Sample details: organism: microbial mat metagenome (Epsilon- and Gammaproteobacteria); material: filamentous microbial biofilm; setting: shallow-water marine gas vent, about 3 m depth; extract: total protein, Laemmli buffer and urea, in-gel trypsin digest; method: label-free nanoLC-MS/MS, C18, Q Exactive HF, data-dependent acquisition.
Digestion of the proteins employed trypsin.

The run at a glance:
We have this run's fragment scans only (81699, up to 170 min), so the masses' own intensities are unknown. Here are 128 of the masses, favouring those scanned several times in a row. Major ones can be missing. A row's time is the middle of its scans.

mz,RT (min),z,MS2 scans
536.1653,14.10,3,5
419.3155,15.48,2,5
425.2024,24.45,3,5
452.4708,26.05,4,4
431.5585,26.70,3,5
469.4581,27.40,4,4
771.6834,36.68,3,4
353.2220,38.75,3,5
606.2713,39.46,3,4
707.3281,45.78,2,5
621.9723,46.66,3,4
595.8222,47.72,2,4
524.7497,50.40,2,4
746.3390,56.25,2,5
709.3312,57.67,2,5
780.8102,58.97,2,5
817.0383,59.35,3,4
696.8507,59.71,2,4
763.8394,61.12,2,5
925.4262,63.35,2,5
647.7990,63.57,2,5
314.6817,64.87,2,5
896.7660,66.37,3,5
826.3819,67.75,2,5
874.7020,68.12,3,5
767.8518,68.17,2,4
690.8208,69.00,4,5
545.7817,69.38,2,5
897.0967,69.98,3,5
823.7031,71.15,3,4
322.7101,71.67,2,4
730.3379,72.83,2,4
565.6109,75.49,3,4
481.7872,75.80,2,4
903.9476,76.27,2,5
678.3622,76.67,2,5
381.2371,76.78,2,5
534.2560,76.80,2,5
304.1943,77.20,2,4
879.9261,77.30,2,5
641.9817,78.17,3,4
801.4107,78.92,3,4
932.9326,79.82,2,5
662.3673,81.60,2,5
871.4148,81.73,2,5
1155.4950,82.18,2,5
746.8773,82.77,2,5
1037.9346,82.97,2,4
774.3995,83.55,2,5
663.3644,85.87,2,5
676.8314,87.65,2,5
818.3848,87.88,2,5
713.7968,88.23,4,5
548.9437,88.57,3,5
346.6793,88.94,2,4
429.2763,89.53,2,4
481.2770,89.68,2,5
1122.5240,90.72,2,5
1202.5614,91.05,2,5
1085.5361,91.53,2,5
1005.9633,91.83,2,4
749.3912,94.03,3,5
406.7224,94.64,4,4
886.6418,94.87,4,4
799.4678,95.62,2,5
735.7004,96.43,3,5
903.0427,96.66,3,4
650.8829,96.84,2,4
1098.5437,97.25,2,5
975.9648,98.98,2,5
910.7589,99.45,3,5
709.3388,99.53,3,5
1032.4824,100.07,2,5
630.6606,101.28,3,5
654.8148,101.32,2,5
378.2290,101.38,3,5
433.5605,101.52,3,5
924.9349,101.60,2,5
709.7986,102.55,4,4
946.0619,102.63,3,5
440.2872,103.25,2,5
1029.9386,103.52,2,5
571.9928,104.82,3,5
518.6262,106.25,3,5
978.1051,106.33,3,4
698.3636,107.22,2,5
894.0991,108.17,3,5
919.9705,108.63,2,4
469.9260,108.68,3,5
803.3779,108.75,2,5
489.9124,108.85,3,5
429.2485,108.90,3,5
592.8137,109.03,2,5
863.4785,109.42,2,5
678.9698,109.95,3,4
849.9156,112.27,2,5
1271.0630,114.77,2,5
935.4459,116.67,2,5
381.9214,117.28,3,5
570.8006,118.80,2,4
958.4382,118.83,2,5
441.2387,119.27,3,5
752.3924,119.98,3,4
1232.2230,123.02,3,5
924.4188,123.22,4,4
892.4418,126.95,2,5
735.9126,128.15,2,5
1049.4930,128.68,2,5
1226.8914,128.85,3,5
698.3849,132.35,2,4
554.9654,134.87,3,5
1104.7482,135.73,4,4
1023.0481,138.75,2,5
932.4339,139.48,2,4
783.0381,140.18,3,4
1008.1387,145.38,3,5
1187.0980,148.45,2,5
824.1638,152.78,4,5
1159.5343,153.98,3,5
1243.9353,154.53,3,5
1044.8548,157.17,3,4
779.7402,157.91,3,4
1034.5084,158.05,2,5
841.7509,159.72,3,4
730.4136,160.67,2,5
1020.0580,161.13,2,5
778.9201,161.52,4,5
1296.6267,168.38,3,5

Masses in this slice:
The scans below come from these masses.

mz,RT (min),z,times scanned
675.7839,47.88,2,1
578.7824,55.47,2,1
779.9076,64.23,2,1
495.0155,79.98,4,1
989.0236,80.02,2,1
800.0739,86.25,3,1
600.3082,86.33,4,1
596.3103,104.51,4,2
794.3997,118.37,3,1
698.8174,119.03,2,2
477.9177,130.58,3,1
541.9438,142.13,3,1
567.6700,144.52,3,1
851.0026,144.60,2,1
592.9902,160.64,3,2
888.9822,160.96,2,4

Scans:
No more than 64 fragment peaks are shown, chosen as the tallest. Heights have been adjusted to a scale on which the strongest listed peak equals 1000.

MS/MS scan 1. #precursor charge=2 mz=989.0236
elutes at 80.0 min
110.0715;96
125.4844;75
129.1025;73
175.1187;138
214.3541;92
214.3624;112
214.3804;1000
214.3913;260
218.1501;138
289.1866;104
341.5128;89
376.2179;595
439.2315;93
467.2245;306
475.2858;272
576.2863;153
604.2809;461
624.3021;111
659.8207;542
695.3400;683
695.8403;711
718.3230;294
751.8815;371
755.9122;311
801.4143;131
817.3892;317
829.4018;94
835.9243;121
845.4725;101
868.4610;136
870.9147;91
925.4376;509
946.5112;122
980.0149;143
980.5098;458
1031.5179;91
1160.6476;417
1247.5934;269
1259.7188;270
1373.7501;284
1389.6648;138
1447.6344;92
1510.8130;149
Proposed peptide: LESHHNVTITDAALVSAAK, probability 0.99
Peak assignments:
218.1501 → y2
289.1866 → y3
376.2179 → y4
475.2858 → y5
845.4725 → y9
946.5112 → y10
1160.6476 → y12
1259.7188 → y13
1373.7501 → y14
1510.8130 → y15
755.9122 → y15++
467.2245 → b4
604.2809 → b5
718.3230 → b6
817.3892 → b7
1031.5179 → b9
1247.5934 → b11
624.3021 → b11++
659.8207 → b12++
1389.6648 → b13
695.3400 → b13++
751.8815 → b14++
801.4143 → b15++
129.1025 → y1-H2O
835.9243 → b16-H2O++
439.2315 → a4
576.2863 → a5
980.0149 → p-H2O++
980.5098 → p-NH3++
110.0715 → H immonium
695.8403 → b13++ iso1

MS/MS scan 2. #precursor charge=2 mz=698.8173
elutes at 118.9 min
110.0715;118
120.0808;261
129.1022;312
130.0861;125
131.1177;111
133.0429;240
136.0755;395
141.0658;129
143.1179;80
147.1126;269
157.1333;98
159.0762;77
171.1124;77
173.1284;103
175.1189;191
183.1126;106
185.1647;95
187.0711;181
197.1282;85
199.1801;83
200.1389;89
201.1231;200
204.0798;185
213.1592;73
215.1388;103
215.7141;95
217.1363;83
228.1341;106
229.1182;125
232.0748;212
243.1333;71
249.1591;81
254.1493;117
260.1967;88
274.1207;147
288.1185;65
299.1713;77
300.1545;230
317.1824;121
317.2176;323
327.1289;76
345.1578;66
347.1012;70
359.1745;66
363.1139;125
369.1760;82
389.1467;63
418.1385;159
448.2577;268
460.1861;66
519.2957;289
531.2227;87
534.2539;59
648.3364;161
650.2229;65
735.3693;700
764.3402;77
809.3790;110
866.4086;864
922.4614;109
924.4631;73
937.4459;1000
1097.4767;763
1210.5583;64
Proposed peptide: ADIC(+57.02)AM(+15.99)AEAMGLK, probability 0.98
Peak assignments:
147.1126 → y1
260.1967 → y2
317.2176 → y3
448.2577 → y4
519.2957 → y5
648.3364 → y6
866.4086 → y8
937.4459 → y9
1097.4767 → y10
1210.5583 → y11
187.0711 → b2
300.1545 → b3
460.1861 → b4
531.2227 → b5
129.1022 → y1-H2O
130.0861 → y1-NH3
159.0762 → a2
143.1179 → int. GL-CO
171.1124 → int. GL
201.1231 → int. DI-CO
204.0798 → int. C(+57.02)A-CO
229.1182 → int. DI
232.0748 → int. C(+57.02)A
274.1207 → int. IC(+57.02)
345.1578 → int. IC(+57.02)A
389.1467 → int. DIC(+57.02)
133.0429 → C(cam) immonium

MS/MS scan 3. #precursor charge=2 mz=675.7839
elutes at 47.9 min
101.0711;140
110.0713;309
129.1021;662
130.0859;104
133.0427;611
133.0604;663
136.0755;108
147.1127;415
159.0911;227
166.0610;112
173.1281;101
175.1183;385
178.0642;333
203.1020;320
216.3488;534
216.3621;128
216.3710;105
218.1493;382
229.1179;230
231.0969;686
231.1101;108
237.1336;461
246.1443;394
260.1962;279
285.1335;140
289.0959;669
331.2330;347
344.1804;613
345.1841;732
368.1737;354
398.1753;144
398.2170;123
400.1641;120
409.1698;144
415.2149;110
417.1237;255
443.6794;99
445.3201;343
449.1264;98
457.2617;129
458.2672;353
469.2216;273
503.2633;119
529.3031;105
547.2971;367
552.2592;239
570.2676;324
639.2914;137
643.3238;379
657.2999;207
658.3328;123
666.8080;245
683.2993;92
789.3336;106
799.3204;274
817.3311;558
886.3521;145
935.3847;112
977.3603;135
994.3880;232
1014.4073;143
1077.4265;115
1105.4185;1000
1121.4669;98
Proposed peptide: VHMTTSC(+57.02)C(+57.02)QIN, probability 0.99
Peak assignments:
133.0604 → y1
246.1443 → y2
237.1336 → b2
368.1737 → b3
469.2216 → b4
570.2676 → b5
657.2999 → b6
817.3311 → b7
409.1698 → b7++
977.3603 → b8
1105.4185 → b9
229.1179 → y2-NH3
552.2592 → b5-H2O
639.2914 → b6-H2O
799.3204 → b7-H2O
400.1641 → b7-H2O++
789.3336 → a7
1077.4265 → a9
449.1264 → int. C(+57.02)C(+57.02)Q
101.0711 → Q immonium
110.0713 → H immonium
133.0427 → C(cam) immonium

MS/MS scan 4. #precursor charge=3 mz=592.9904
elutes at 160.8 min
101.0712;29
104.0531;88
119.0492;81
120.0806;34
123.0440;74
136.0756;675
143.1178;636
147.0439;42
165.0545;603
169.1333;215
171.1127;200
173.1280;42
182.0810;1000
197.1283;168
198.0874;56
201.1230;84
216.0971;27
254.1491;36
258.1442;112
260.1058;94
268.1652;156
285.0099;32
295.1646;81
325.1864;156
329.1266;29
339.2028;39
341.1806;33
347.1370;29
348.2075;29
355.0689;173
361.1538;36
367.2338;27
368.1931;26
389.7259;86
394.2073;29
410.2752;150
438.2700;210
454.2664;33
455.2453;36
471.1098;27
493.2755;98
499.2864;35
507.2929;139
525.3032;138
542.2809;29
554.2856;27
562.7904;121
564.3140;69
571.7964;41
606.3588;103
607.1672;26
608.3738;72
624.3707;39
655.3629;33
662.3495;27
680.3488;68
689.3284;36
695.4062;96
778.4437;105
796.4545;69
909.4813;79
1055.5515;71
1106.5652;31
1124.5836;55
Proposed peptide: GLPVAGLSVATMQSLGLY, probability 0.99
Peak assignments:
182.0810 → y1
295.1646 → y2
171.1127 → b2
268.1652 → b3
367.2338 → b4
438.2700 → b5
608.3738 → b7
695.4062 → b8
662.3495 → y6-H2O
143.1178 → a2
410.2752 → a5
169.1333 → int. PV-CO
173.1280 → int. LS-CO
197.1283 → int. PV
198.0874 → int. QS-H2O
201.1230 → int. LS
216.0971 → int. QS
258.1442 → int. GLS
260.1058 → int. MQ
325.1864 → int. PVAG
329.1266 → int. MQS-H2O
347.1370 → int. MQS
361.1538 → int. TMQ
525.3032 → int. PVAGLS
101.0712 → Q immonium
104.0531 → M immonium
136.0756 → Y immonium

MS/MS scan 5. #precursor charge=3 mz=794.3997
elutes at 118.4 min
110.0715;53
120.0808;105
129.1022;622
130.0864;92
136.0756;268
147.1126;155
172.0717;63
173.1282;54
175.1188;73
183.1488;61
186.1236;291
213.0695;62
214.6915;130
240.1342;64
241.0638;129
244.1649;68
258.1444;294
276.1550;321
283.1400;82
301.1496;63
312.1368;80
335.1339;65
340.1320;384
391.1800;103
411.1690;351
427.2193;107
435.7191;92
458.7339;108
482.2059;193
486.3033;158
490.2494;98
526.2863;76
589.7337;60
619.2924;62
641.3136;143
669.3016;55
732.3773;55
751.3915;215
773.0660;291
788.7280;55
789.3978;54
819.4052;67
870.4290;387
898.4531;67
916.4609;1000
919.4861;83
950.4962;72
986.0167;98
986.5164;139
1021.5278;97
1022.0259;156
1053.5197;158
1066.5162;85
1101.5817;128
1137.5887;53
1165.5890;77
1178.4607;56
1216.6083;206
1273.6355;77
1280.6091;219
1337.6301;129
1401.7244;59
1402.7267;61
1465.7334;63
Proposed peptide: C(+39.99)PVAAIRPAM(+15.99)VDGKPSLEVDEK, probability 0.75
Peak assignments:
147.1126 → y1
276.1550 → y2
391.1800 → y3
490.2494 → y4
619.2924 → y5
732.3773 → y6
819.4052 → y7
916.4609 → y8
458.7339 → y8++
1101.5817 → y10
1216.6083 → y11
950.4962 → y17++
986.0167 → y18++
1021.5278 → y19++
241.0638 → b2
340.1320 → b3
411.1690 → b4
482.2059 → b5
751.3915 → b7
919.4861 → b9
1066.5162 → b10
1165.5890 → b11
1280.6091 → b12
1337.6301 → b13
1465.7334 → b14
1053.5197 → b20++
129.1022 → y1-H2O
130.0864 → y1-NH3
258.1444 → y2-H2O
898.4531 → y8-H2O
1273.6355 → b13-CH4SO
1401.7244 → b14-CH4SO
213.0695 → a2
312.1368 → a3
1137.5887 → a11
773.0660 → p-CH4SO+++
788.7280 → p-NH3+++
186.1236 → int. GK
301.1496 → int. DGK
427.2193 → int. PSLE
526.2863 → int. PSLEV
641.3136 → int. PSLEVD
986.5164 → y18++ iso1
1022.0259 → y19++ iso1
1402.7267 → b14-CH4SO iso1

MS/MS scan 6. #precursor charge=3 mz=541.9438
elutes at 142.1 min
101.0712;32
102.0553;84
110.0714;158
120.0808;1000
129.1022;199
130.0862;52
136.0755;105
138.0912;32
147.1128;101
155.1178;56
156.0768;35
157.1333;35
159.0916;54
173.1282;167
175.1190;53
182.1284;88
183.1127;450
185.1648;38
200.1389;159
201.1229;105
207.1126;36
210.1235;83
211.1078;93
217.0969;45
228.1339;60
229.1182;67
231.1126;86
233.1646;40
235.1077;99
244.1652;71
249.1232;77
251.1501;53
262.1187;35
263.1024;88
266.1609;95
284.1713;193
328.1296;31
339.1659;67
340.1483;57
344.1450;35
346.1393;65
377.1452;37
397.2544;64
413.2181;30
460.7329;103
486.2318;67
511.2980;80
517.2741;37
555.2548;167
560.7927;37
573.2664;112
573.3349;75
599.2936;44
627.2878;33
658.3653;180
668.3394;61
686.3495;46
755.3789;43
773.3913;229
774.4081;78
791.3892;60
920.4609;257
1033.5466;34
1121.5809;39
Proposed peptide: QVEFSLFDFNLHK, probability 0.99
Peak assignments:
147.1128 → y1
284.1713 → y2
397.2544 → y3
511.2980 → y4
658.3653 → y5
773.3913 → y6
920.4609 → y7
460.7329 → y7++
1033.5466 → y8
517.2741 → y8++
560.7927 → y9++
228.1339 → b2
129.1022 → y1-H2O
130.0862 → y1-NH3
266.1609 → y2-H2O
755.3789 → y6-H2O
210.1235 → b2-H2O
211.1078 → b2-NH3
339.1659 → b3-H2O
340.1483 → b3-NH3
486.2318 → b4-H2O
573.2664 → b5-H2O
686.3495 → b6-H2O
101.0712 → a1
200.1389 → a2
173.1282 → int. SL-CO
183.1127 → int. SL-H2O
201.1229 → int. SL
207.1126 → int. FS-CO
217.0969 → int. FS-H2O
229.1182 → int. VE
235.1077 → int. FS
251.1501 → int. LH
262.1187 → int. FN
263.1024 → int. FD
377.1452 → int. DFN
102.0553 → E immonium
110.0714 → H immonium
120.0808 → F immonium

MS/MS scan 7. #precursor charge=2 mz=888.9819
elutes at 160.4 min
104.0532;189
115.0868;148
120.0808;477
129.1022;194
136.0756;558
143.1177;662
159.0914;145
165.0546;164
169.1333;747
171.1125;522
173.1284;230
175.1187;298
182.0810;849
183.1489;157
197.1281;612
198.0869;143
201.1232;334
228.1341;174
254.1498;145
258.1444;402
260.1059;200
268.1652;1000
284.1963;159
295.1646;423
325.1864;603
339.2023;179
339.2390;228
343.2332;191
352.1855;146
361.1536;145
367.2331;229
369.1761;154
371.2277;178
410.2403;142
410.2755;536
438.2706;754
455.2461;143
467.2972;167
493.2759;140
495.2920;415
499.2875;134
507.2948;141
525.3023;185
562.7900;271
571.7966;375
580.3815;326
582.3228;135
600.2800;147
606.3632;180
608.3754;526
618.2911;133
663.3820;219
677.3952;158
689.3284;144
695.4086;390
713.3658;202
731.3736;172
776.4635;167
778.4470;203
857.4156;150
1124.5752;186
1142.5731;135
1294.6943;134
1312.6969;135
Same neutral mass as scan 4, at another charge and at about the same time. Recurring here: that scan's b2, b3, b4, b5, b7, b8, y1 and y2.
Proposed peptide: GLPVAGLSVATMQSLGLY, probability 0.99
Peak assignments:
182.0810 → y1
295.1646 → y2
352.1855 → y3
171.1125 → b2
268.1652 → b3
367.2331 → b4
438.2706 → b5
495.2920 → b6
608.3754 → b7
695.4086 → b8
1312.6969 → b14
677.3952 → b8-H2O
776.4635 → b9-H2O
143.1177 → a2
339.2390 → a4
410.2755 → a5
467.2972 → a6
580.3815 → a7
228.1341 → int. VAG
258.1444 → int. GLS
284.1963 → int. LGL
325.1864 → int. PVAG
361.1536 → int. TMQ
371.2277 → int. LSVA
525.3023 → int. PVAGLS
104.0532 → M immonium
136.0756 → Y immonium

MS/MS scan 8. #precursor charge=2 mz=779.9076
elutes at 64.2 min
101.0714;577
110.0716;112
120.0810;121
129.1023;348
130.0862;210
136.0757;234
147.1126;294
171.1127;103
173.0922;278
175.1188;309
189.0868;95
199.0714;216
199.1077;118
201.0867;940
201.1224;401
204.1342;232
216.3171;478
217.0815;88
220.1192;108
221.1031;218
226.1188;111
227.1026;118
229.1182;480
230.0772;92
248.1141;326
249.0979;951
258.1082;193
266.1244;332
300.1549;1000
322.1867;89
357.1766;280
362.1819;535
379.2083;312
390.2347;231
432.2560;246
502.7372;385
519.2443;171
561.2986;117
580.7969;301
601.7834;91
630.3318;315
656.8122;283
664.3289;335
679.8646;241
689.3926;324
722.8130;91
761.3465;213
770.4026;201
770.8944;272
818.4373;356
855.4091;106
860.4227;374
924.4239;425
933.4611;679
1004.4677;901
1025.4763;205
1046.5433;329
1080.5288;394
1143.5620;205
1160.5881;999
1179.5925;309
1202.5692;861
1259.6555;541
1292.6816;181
Proposed peptide: AEVVNLDEKESGIR, probability 0.99
Peak assignments:
175.1188 → y1
432.2560 → y4
561.2986 → y5
689.3926 → y6
818.4373 → y7
933.4611 → y8
1046.5433 → y9
1160.5881 → y10
580.7969 → y10++
1259.6555 → y11
630.3318 → y11++
679.8646 → y12++
201.0867 → b2
300.1549 → b3
1143.5620 → y10-NH3
173.0922 → a2
770.8944 → p-H2O++

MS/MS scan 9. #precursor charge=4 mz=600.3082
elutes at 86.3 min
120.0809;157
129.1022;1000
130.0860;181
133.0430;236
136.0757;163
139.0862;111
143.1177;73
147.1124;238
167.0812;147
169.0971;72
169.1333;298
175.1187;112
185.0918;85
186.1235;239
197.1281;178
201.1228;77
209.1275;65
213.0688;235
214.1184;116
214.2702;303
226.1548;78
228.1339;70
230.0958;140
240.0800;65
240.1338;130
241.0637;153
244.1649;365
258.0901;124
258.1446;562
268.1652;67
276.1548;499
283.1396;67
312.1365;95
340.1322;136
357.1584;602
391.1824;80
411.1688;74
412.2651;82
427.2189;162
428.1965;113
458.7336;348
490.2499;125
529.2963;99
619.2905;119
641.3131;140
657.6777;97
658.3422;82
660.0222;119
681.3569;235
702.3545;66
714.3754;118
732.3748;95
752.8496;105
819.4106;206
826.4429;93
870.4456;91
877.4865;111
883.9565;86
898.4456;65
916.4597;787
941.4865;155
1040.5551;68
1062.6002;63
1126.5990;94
Proposed peptide: C(+57.02)PVAAIRPAM(+15.99)VDGKPSLEVDEK, probability 0.99
Peak assignments:
147.1124 → y1
276.1548 → y2
391.1824 → y3
490.2499 → y4
619.2905 → y5
732.3748 → y6
819.4106 → y7
916.4597 → y8
458.7336 → y8++
658.3422 → y12++
657.6777 → y18+++
681.3569 → y19+++
714.3754 → y20+++
258.0901 → b2
357.1584 → b3
428.1965 → b4
129.1022 → y1-H2O
130.0860 → y1-NH3
258.1446 → y2-H2O
898.4456 → y8-H2O
941.4865 → y17-H2O++
240.0800 → b2-H2O
133.0430 → a1
230.0958 → a2
167.0812 → int. PS-H2O
169.0971 → int. PA
169.1333 → int. PV-CO
185.0918 → int. PS
186.1235 → int. GK
197.1281 → int. PV
201.1228 → int. SL
226.1548 → int. KP
268.1652 → int. PVA
412.2651 → int. AAIR
427.2189 → int. PSLE
641.3131 → int. PSLEVD

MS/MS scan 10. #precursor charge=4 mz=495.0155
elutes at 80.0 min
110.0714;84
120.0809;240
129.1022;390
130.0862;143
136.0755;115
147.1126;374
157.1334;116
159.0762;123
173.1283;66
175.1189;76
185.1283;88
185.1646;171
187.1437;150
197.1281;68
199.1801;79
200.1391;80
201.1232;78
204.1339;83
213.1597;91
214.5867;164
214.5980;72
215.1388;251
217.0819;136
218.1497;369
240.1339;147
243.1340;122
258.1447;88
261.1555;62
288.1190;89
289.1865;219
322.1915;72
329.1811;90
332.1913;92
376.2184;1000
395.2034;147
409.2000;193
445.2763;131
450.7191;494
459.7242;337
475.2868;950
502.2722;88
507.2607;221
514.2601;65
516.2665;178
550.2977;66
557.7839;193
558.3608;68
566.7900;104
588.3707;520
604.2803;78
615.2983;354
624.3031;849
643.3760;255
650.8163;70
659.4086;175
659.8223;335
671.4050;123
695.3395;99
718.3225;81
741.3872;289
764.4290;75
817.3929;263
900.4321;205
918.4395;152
The same neutral mass as scan 1, in a different charge state and at about the same time. Shared peaks include that scan's b7, b11++, b12++, b13++, y2, y3, y4 and y5.
Proposed peptide: LESHHNVTITDAALVSAAK, probability 0.99
Peak assignments:
147.1126 → y1
218.1497 → y2
289.1865 → y3
376.2184 → y4
475.2868 → y5
588.3707 → y6
659.4086 → y7
243.1340 → b2
604.2803 → b5
718.3225 → b6
817.3929 → b7
409.2000 → b7++
918.4395 → b8
459.7242 → b8++
516.2665 → b9++
566.7900 → b10++
624.3031 → b11++
659.8223 → b12++
695.3395 → b13++
129.1022 → y1-H2O
130.0862 → y1-NH3
200.1391 → y2-H2O
201.1232 → y2-NH3
900.4321 → b8-H2O
450.7191 → b8-H2O++
507.2607 → b9-H2O++
557.7839 → b10-H2O++
615.2983 → b11-H2O++
650.8163 → b12-H2O++
215.1388 → a2
157.1334 → int. AL-CO
159.0762 → int. SA
185.1283 → int. AL
185.1646 → int. LV-CO
213.1597 → int. LV
217.0819 → int. ES
240.1339 → int. VSA-H2O
258.1447 → int. VSA
288.1190 → int. TDA
329.1811 → int. VSAA
110.0714 → H immonium

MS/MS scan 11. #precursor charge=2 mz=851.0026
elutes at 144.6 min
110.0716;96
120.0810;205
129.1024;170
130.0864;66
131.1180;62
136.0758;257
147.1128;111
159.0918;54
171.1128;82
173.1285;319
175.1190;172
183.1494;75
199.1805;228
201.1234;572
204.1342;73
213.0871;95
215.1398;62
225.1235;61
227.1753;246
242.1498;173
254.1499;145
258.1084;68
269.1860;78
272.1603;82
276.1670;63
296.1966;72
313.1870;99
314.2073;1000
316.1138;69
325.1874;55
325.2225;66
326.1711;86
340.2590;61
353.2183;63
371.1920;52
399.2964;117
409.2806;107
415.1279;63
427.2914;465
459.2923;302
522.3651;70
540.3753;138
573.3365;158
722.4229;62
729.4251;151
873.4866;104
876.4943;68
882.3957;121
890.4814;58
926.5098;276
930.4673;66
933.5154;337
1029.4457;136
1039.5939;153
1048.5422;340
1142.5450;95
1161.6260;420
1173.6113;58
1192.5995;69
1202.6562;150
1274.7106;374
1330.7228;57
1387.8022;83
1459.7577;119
Proposed peptide: TLVLILDGFGVNPSKK, probability 0.50; else TLLVILDGFGVNPSKK, probability 0.25
Peak assignments, assuming the first:
147.1128 → y1
459.2923 → y4
573.3365 → y5
729.4251 → y7
876.4943 → y8
933.5154 → y9
1048.5422 → y10
1161.6260 → y11
1274.7106 → y12
1387.8022 → y13
215.1398 → b2
314.2073 → b3
427.2914 → b4
540.3753 → b5
129.1024 → y1-H2O
130.0864 → y1-NH3
296.1966 → b3-H2O
409.2806 → b4-H2O
522.3651 → b5-H2O
399.2964 → a4
199.1805 → int. LI-CO
227.1753 → int. LI
313.1870 → int. PSK
340.2590 → int. LIL
120.0810 → F immonium

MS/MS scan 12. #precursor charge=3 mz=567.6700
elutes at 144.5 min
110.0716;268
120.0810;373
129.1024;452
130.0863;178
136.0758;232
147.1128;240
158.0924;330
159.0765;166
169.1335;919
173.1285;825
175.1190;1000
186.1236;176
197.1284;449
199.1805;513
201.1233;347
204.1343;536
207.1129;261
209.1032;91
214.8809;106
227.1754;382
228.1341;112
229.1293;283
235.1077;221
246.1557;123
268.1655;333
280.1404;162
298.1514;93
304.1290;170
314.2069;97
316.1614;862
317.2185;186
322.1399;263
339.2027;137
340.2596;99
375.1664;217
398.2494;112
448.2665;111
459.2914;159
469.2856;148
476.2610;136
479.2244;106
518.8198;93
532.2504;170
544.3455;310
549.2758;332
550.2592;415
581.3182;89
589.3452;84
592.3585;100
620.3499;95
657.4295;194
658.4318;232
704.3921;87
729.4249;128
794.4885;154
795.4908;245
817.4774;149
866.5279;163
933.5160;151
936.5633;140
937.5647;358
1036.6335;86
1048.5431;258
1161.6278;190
Proposed peptide: TLLVILDGFGVNPSKK, probability 0.90
Peak assignments:
147.1128 → y1
459.2914 → y4
729.4249 → y7
933.5160 → y9
1048.5431 → y10
1161.6278 → y11
581.3182 → y11++
129.1024 → y1-H2O
130.0863 → y1-NH3
197.1284 → b2-H2O
120.0810 → F immonium

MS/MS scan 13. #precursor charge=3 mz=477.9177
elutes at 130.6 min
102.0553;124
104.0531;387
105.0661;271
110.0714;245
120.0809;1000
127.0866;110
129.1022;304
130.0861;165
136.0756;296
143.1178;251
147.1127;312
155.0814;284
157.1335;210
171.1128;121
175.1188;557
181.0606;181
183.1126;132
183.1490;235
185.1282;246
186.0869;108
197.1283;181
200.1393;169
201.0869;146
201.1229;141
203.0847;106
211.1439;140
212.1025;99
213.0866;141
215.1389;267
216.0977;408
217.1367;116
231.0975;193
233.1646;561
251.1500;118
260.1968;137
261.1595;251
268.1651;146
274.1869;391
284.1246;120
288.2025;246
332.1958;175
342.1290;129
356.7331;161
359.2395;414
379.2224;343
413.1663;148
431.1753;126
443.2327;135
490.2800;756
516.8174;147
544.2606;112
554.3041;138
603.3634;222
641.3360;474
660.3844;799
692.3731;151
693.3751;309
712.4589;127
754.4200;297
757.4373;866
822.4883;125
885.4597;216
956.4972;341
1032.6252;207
Proposed peptide: IAETEMPGLMALR, probability 0.50; else IAETEMPGLMAIR, probability 0.50
Peak assignments, assuming the first:
175.1188 → y1
288.2025 → y2
359.2395 → y3
490.2800 → y4
603.3634 → y5
660.3844 → y6
757.4373 → y7
379.2224 → y7++
185.1282 → b2
544.2606 → b5
157.1335 → a2
268.1651 → int. PGL
431.1753 → int. AETE
102.0553 → E immonium
104.0531 → M immonium

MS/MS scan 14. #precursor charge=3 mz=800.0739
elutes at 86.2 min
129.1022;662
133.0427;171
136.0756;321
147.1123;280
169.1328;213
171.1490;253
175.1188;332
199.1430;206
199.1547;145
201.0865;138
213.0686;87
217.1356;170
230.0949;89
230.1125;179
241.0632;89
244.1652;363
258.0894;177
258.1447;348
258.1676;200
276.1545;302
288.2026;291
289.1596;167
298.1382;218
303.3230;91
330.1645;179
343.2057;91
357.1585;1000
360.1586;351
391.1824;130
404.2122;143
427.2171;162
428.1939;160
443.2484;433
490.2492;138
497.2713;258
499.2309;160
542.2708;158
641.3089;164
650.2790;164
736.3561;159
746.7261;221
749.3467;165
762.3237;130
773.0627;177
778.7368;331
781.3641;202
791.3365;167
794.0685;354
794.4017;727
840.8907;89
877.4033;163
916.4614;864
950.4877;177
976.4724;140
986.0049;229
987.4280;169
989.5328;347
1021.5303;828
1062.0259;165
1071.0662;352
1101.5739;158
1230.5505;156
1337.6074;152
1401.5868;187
The same neutral mass as scan 9, in a different charge state and at about the same time. Shared peaks include scan 9's b2, b3, b4, y1, y2, y3, y4 and y8.
Proposed peptide: C(+57.02)PVAAIRPAM(+15.99)VDGKPSLEVDEK, probability 0.99
Peak assignments:
147.1123 → y1
276.1545 → y2
391.1824 → y3
490.2492 → y4
916.4614 → y8
1101.5739 → y10
950.4877 → y17++
986.0049 → y18++
1021.5303 → y19++
1071.0662 → y20++
746.7261 → y21+++
258.0894 → b2
357.1585 → b3
428.1939 → b4
499.2309 → b5
542.2708 → b10++
1062.0259 → b20++
129.1022 → y1-H2O
258.1447 → y2-H2O
989.5328 → y19-CH4SO++
133.0427 → a1
230.0949 → a2
778.7368 → p-CH4SO+++
794.0685 → p-H2O+++
794.4017 → p-NH3+++
330.1645 → int. SLE
427.2171 → int. PSLE
641.3089 → int. PSLEVD

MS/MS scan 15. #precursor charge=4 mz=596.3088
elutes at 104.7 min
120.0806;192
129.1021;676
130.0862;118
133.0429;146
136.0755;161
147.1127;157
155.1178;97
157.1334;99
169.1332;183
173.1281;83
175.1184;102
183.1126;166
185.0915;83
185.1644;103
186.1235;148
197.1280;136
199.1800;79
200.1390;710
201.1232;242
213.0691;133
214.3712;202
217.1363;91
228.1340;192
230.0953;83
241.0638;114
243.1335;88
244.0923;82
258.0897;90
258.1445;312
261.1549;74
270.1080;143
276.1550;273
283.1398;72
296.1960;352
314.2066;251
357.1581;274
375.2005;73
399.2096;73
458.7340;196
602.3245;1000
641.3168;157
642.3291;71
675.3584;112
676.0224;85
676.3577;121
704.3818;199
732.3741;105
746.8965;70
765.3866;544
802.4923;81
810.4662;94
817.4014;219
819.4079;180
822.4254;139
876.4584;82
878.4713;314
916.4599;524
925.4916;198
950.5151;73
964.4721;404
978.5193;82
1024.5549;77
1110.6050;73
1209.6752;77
Relative to scan 14, this peptide measures about 15.99 Da lighter. Recurring here: scan 14's b2, b3, y1, y2 and y8.
Proposed peptide: C(+57.02)PVAAIRPAMVDGKPSLEVDEK, probability 0.90
Peak assignments:
147.1127 → y1
276.1550 → y2
732.3741 → y6
819.4079 → y7
916.4599 → y8
458.7340 → y8++
676.0224 → y19+++
258.0897 → b2
357.1581 → b3
129.1021 → y1-H2O
130.0862 → y1-NH3
258.1445 → y2-H2O
133.0429 → a1
230.0953 → a2
641.3168 → int. PSLEVD
676.3577 → y19+++ iso1

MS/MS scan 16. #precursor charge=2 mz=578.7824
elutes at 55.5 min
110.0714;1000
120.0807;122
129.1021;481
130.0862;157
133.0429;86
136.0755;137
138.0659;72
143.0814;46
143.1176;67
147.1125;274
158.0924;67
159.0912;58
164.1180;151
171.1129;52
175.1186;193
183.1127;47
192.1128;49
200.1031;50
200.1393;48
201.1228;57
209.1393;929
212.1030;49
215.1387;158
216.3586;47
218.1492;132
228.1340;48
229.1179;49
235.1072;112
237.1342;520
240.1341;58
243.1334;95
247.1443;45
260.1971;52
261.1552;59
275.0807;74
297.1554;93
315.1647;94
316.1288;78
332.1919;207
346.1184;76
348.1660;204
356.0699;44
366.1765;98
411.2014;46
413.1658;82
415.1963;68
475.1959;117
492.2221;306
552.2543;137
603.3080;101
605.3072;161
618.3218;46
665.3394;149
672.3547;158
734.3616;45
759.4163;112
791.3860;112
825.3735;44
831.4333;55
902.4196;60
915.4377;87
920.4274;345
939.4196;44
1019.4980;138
Proposed peptide: HIN(+0.98)WIC(+57.02)NAK, probability 0.95
Peak assignments:
147.1125 → y1
218.1492 → y2
332.1919 → y3
492.2221 → y4
605.3072 → y5
791.3860 → y6
1019.4980 → y8
366.1765 → b3
552.2543 → b4
665.3394 → b5
825.3735 → b6
939.4196 → b7
129.1021 → y1-H2O
130.0862 → y1-NH3
200.1393 → y2-H2O
201.1228 → y2-NH3
315.1647 → y3-NH3
475.1959 → y4-NH3
348.1660 → b3-H2O
346.1184 → int. C(+57.02)NA
415.1963 → int. IN(+0.98)W
110.0714 → H immonium
133.0429 → C(cam) immonium
159.0912 → W immonium

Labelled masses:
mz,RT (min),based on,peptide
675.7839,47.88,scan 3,VHMTTSC(+57.02)C(+57.02)QIN
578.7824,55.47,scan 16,HIN(+0.98)WIC(+57.02)NAK
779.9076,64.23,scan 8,AEVVNLDEKESGIR
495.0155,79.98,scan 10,LESHHNVTITDAALVSAAK
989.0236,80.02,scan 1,LESHHNVTITDAALVSAAK
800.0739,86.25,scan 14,C(+57.02)PVAAIRPAM(+15.99)VDGKPSLEVDEK
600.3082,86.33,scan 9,C(+57.02)PVAAIRPAM(+15.99)VDGKPSLEVDEK
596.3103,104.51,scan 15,C(+57.02)PVAAIRPAMVDGKPSLEVDEK
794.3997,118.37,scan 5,C(+39.99)PVAAIRPAM(+15.99)VDGKPSLEVDEK (uncertain)
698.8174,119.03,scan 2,ADIC(+57.02)AM(+15.99)AEAMGLK
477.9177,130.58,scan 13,IAETEMPGLMALR (I or L uncertain)
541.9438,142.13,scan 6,QVEFSLFDFNLHK
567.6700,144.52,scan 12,TLLVILDGFGVNPSKK
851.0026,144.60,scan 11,TLVLILDGFGVNPSKK (only a guess)
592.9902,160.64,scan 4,GLPVAGLSVATMQSLGLY
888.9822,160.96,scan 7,GLPVAGLSVATMQSLGLY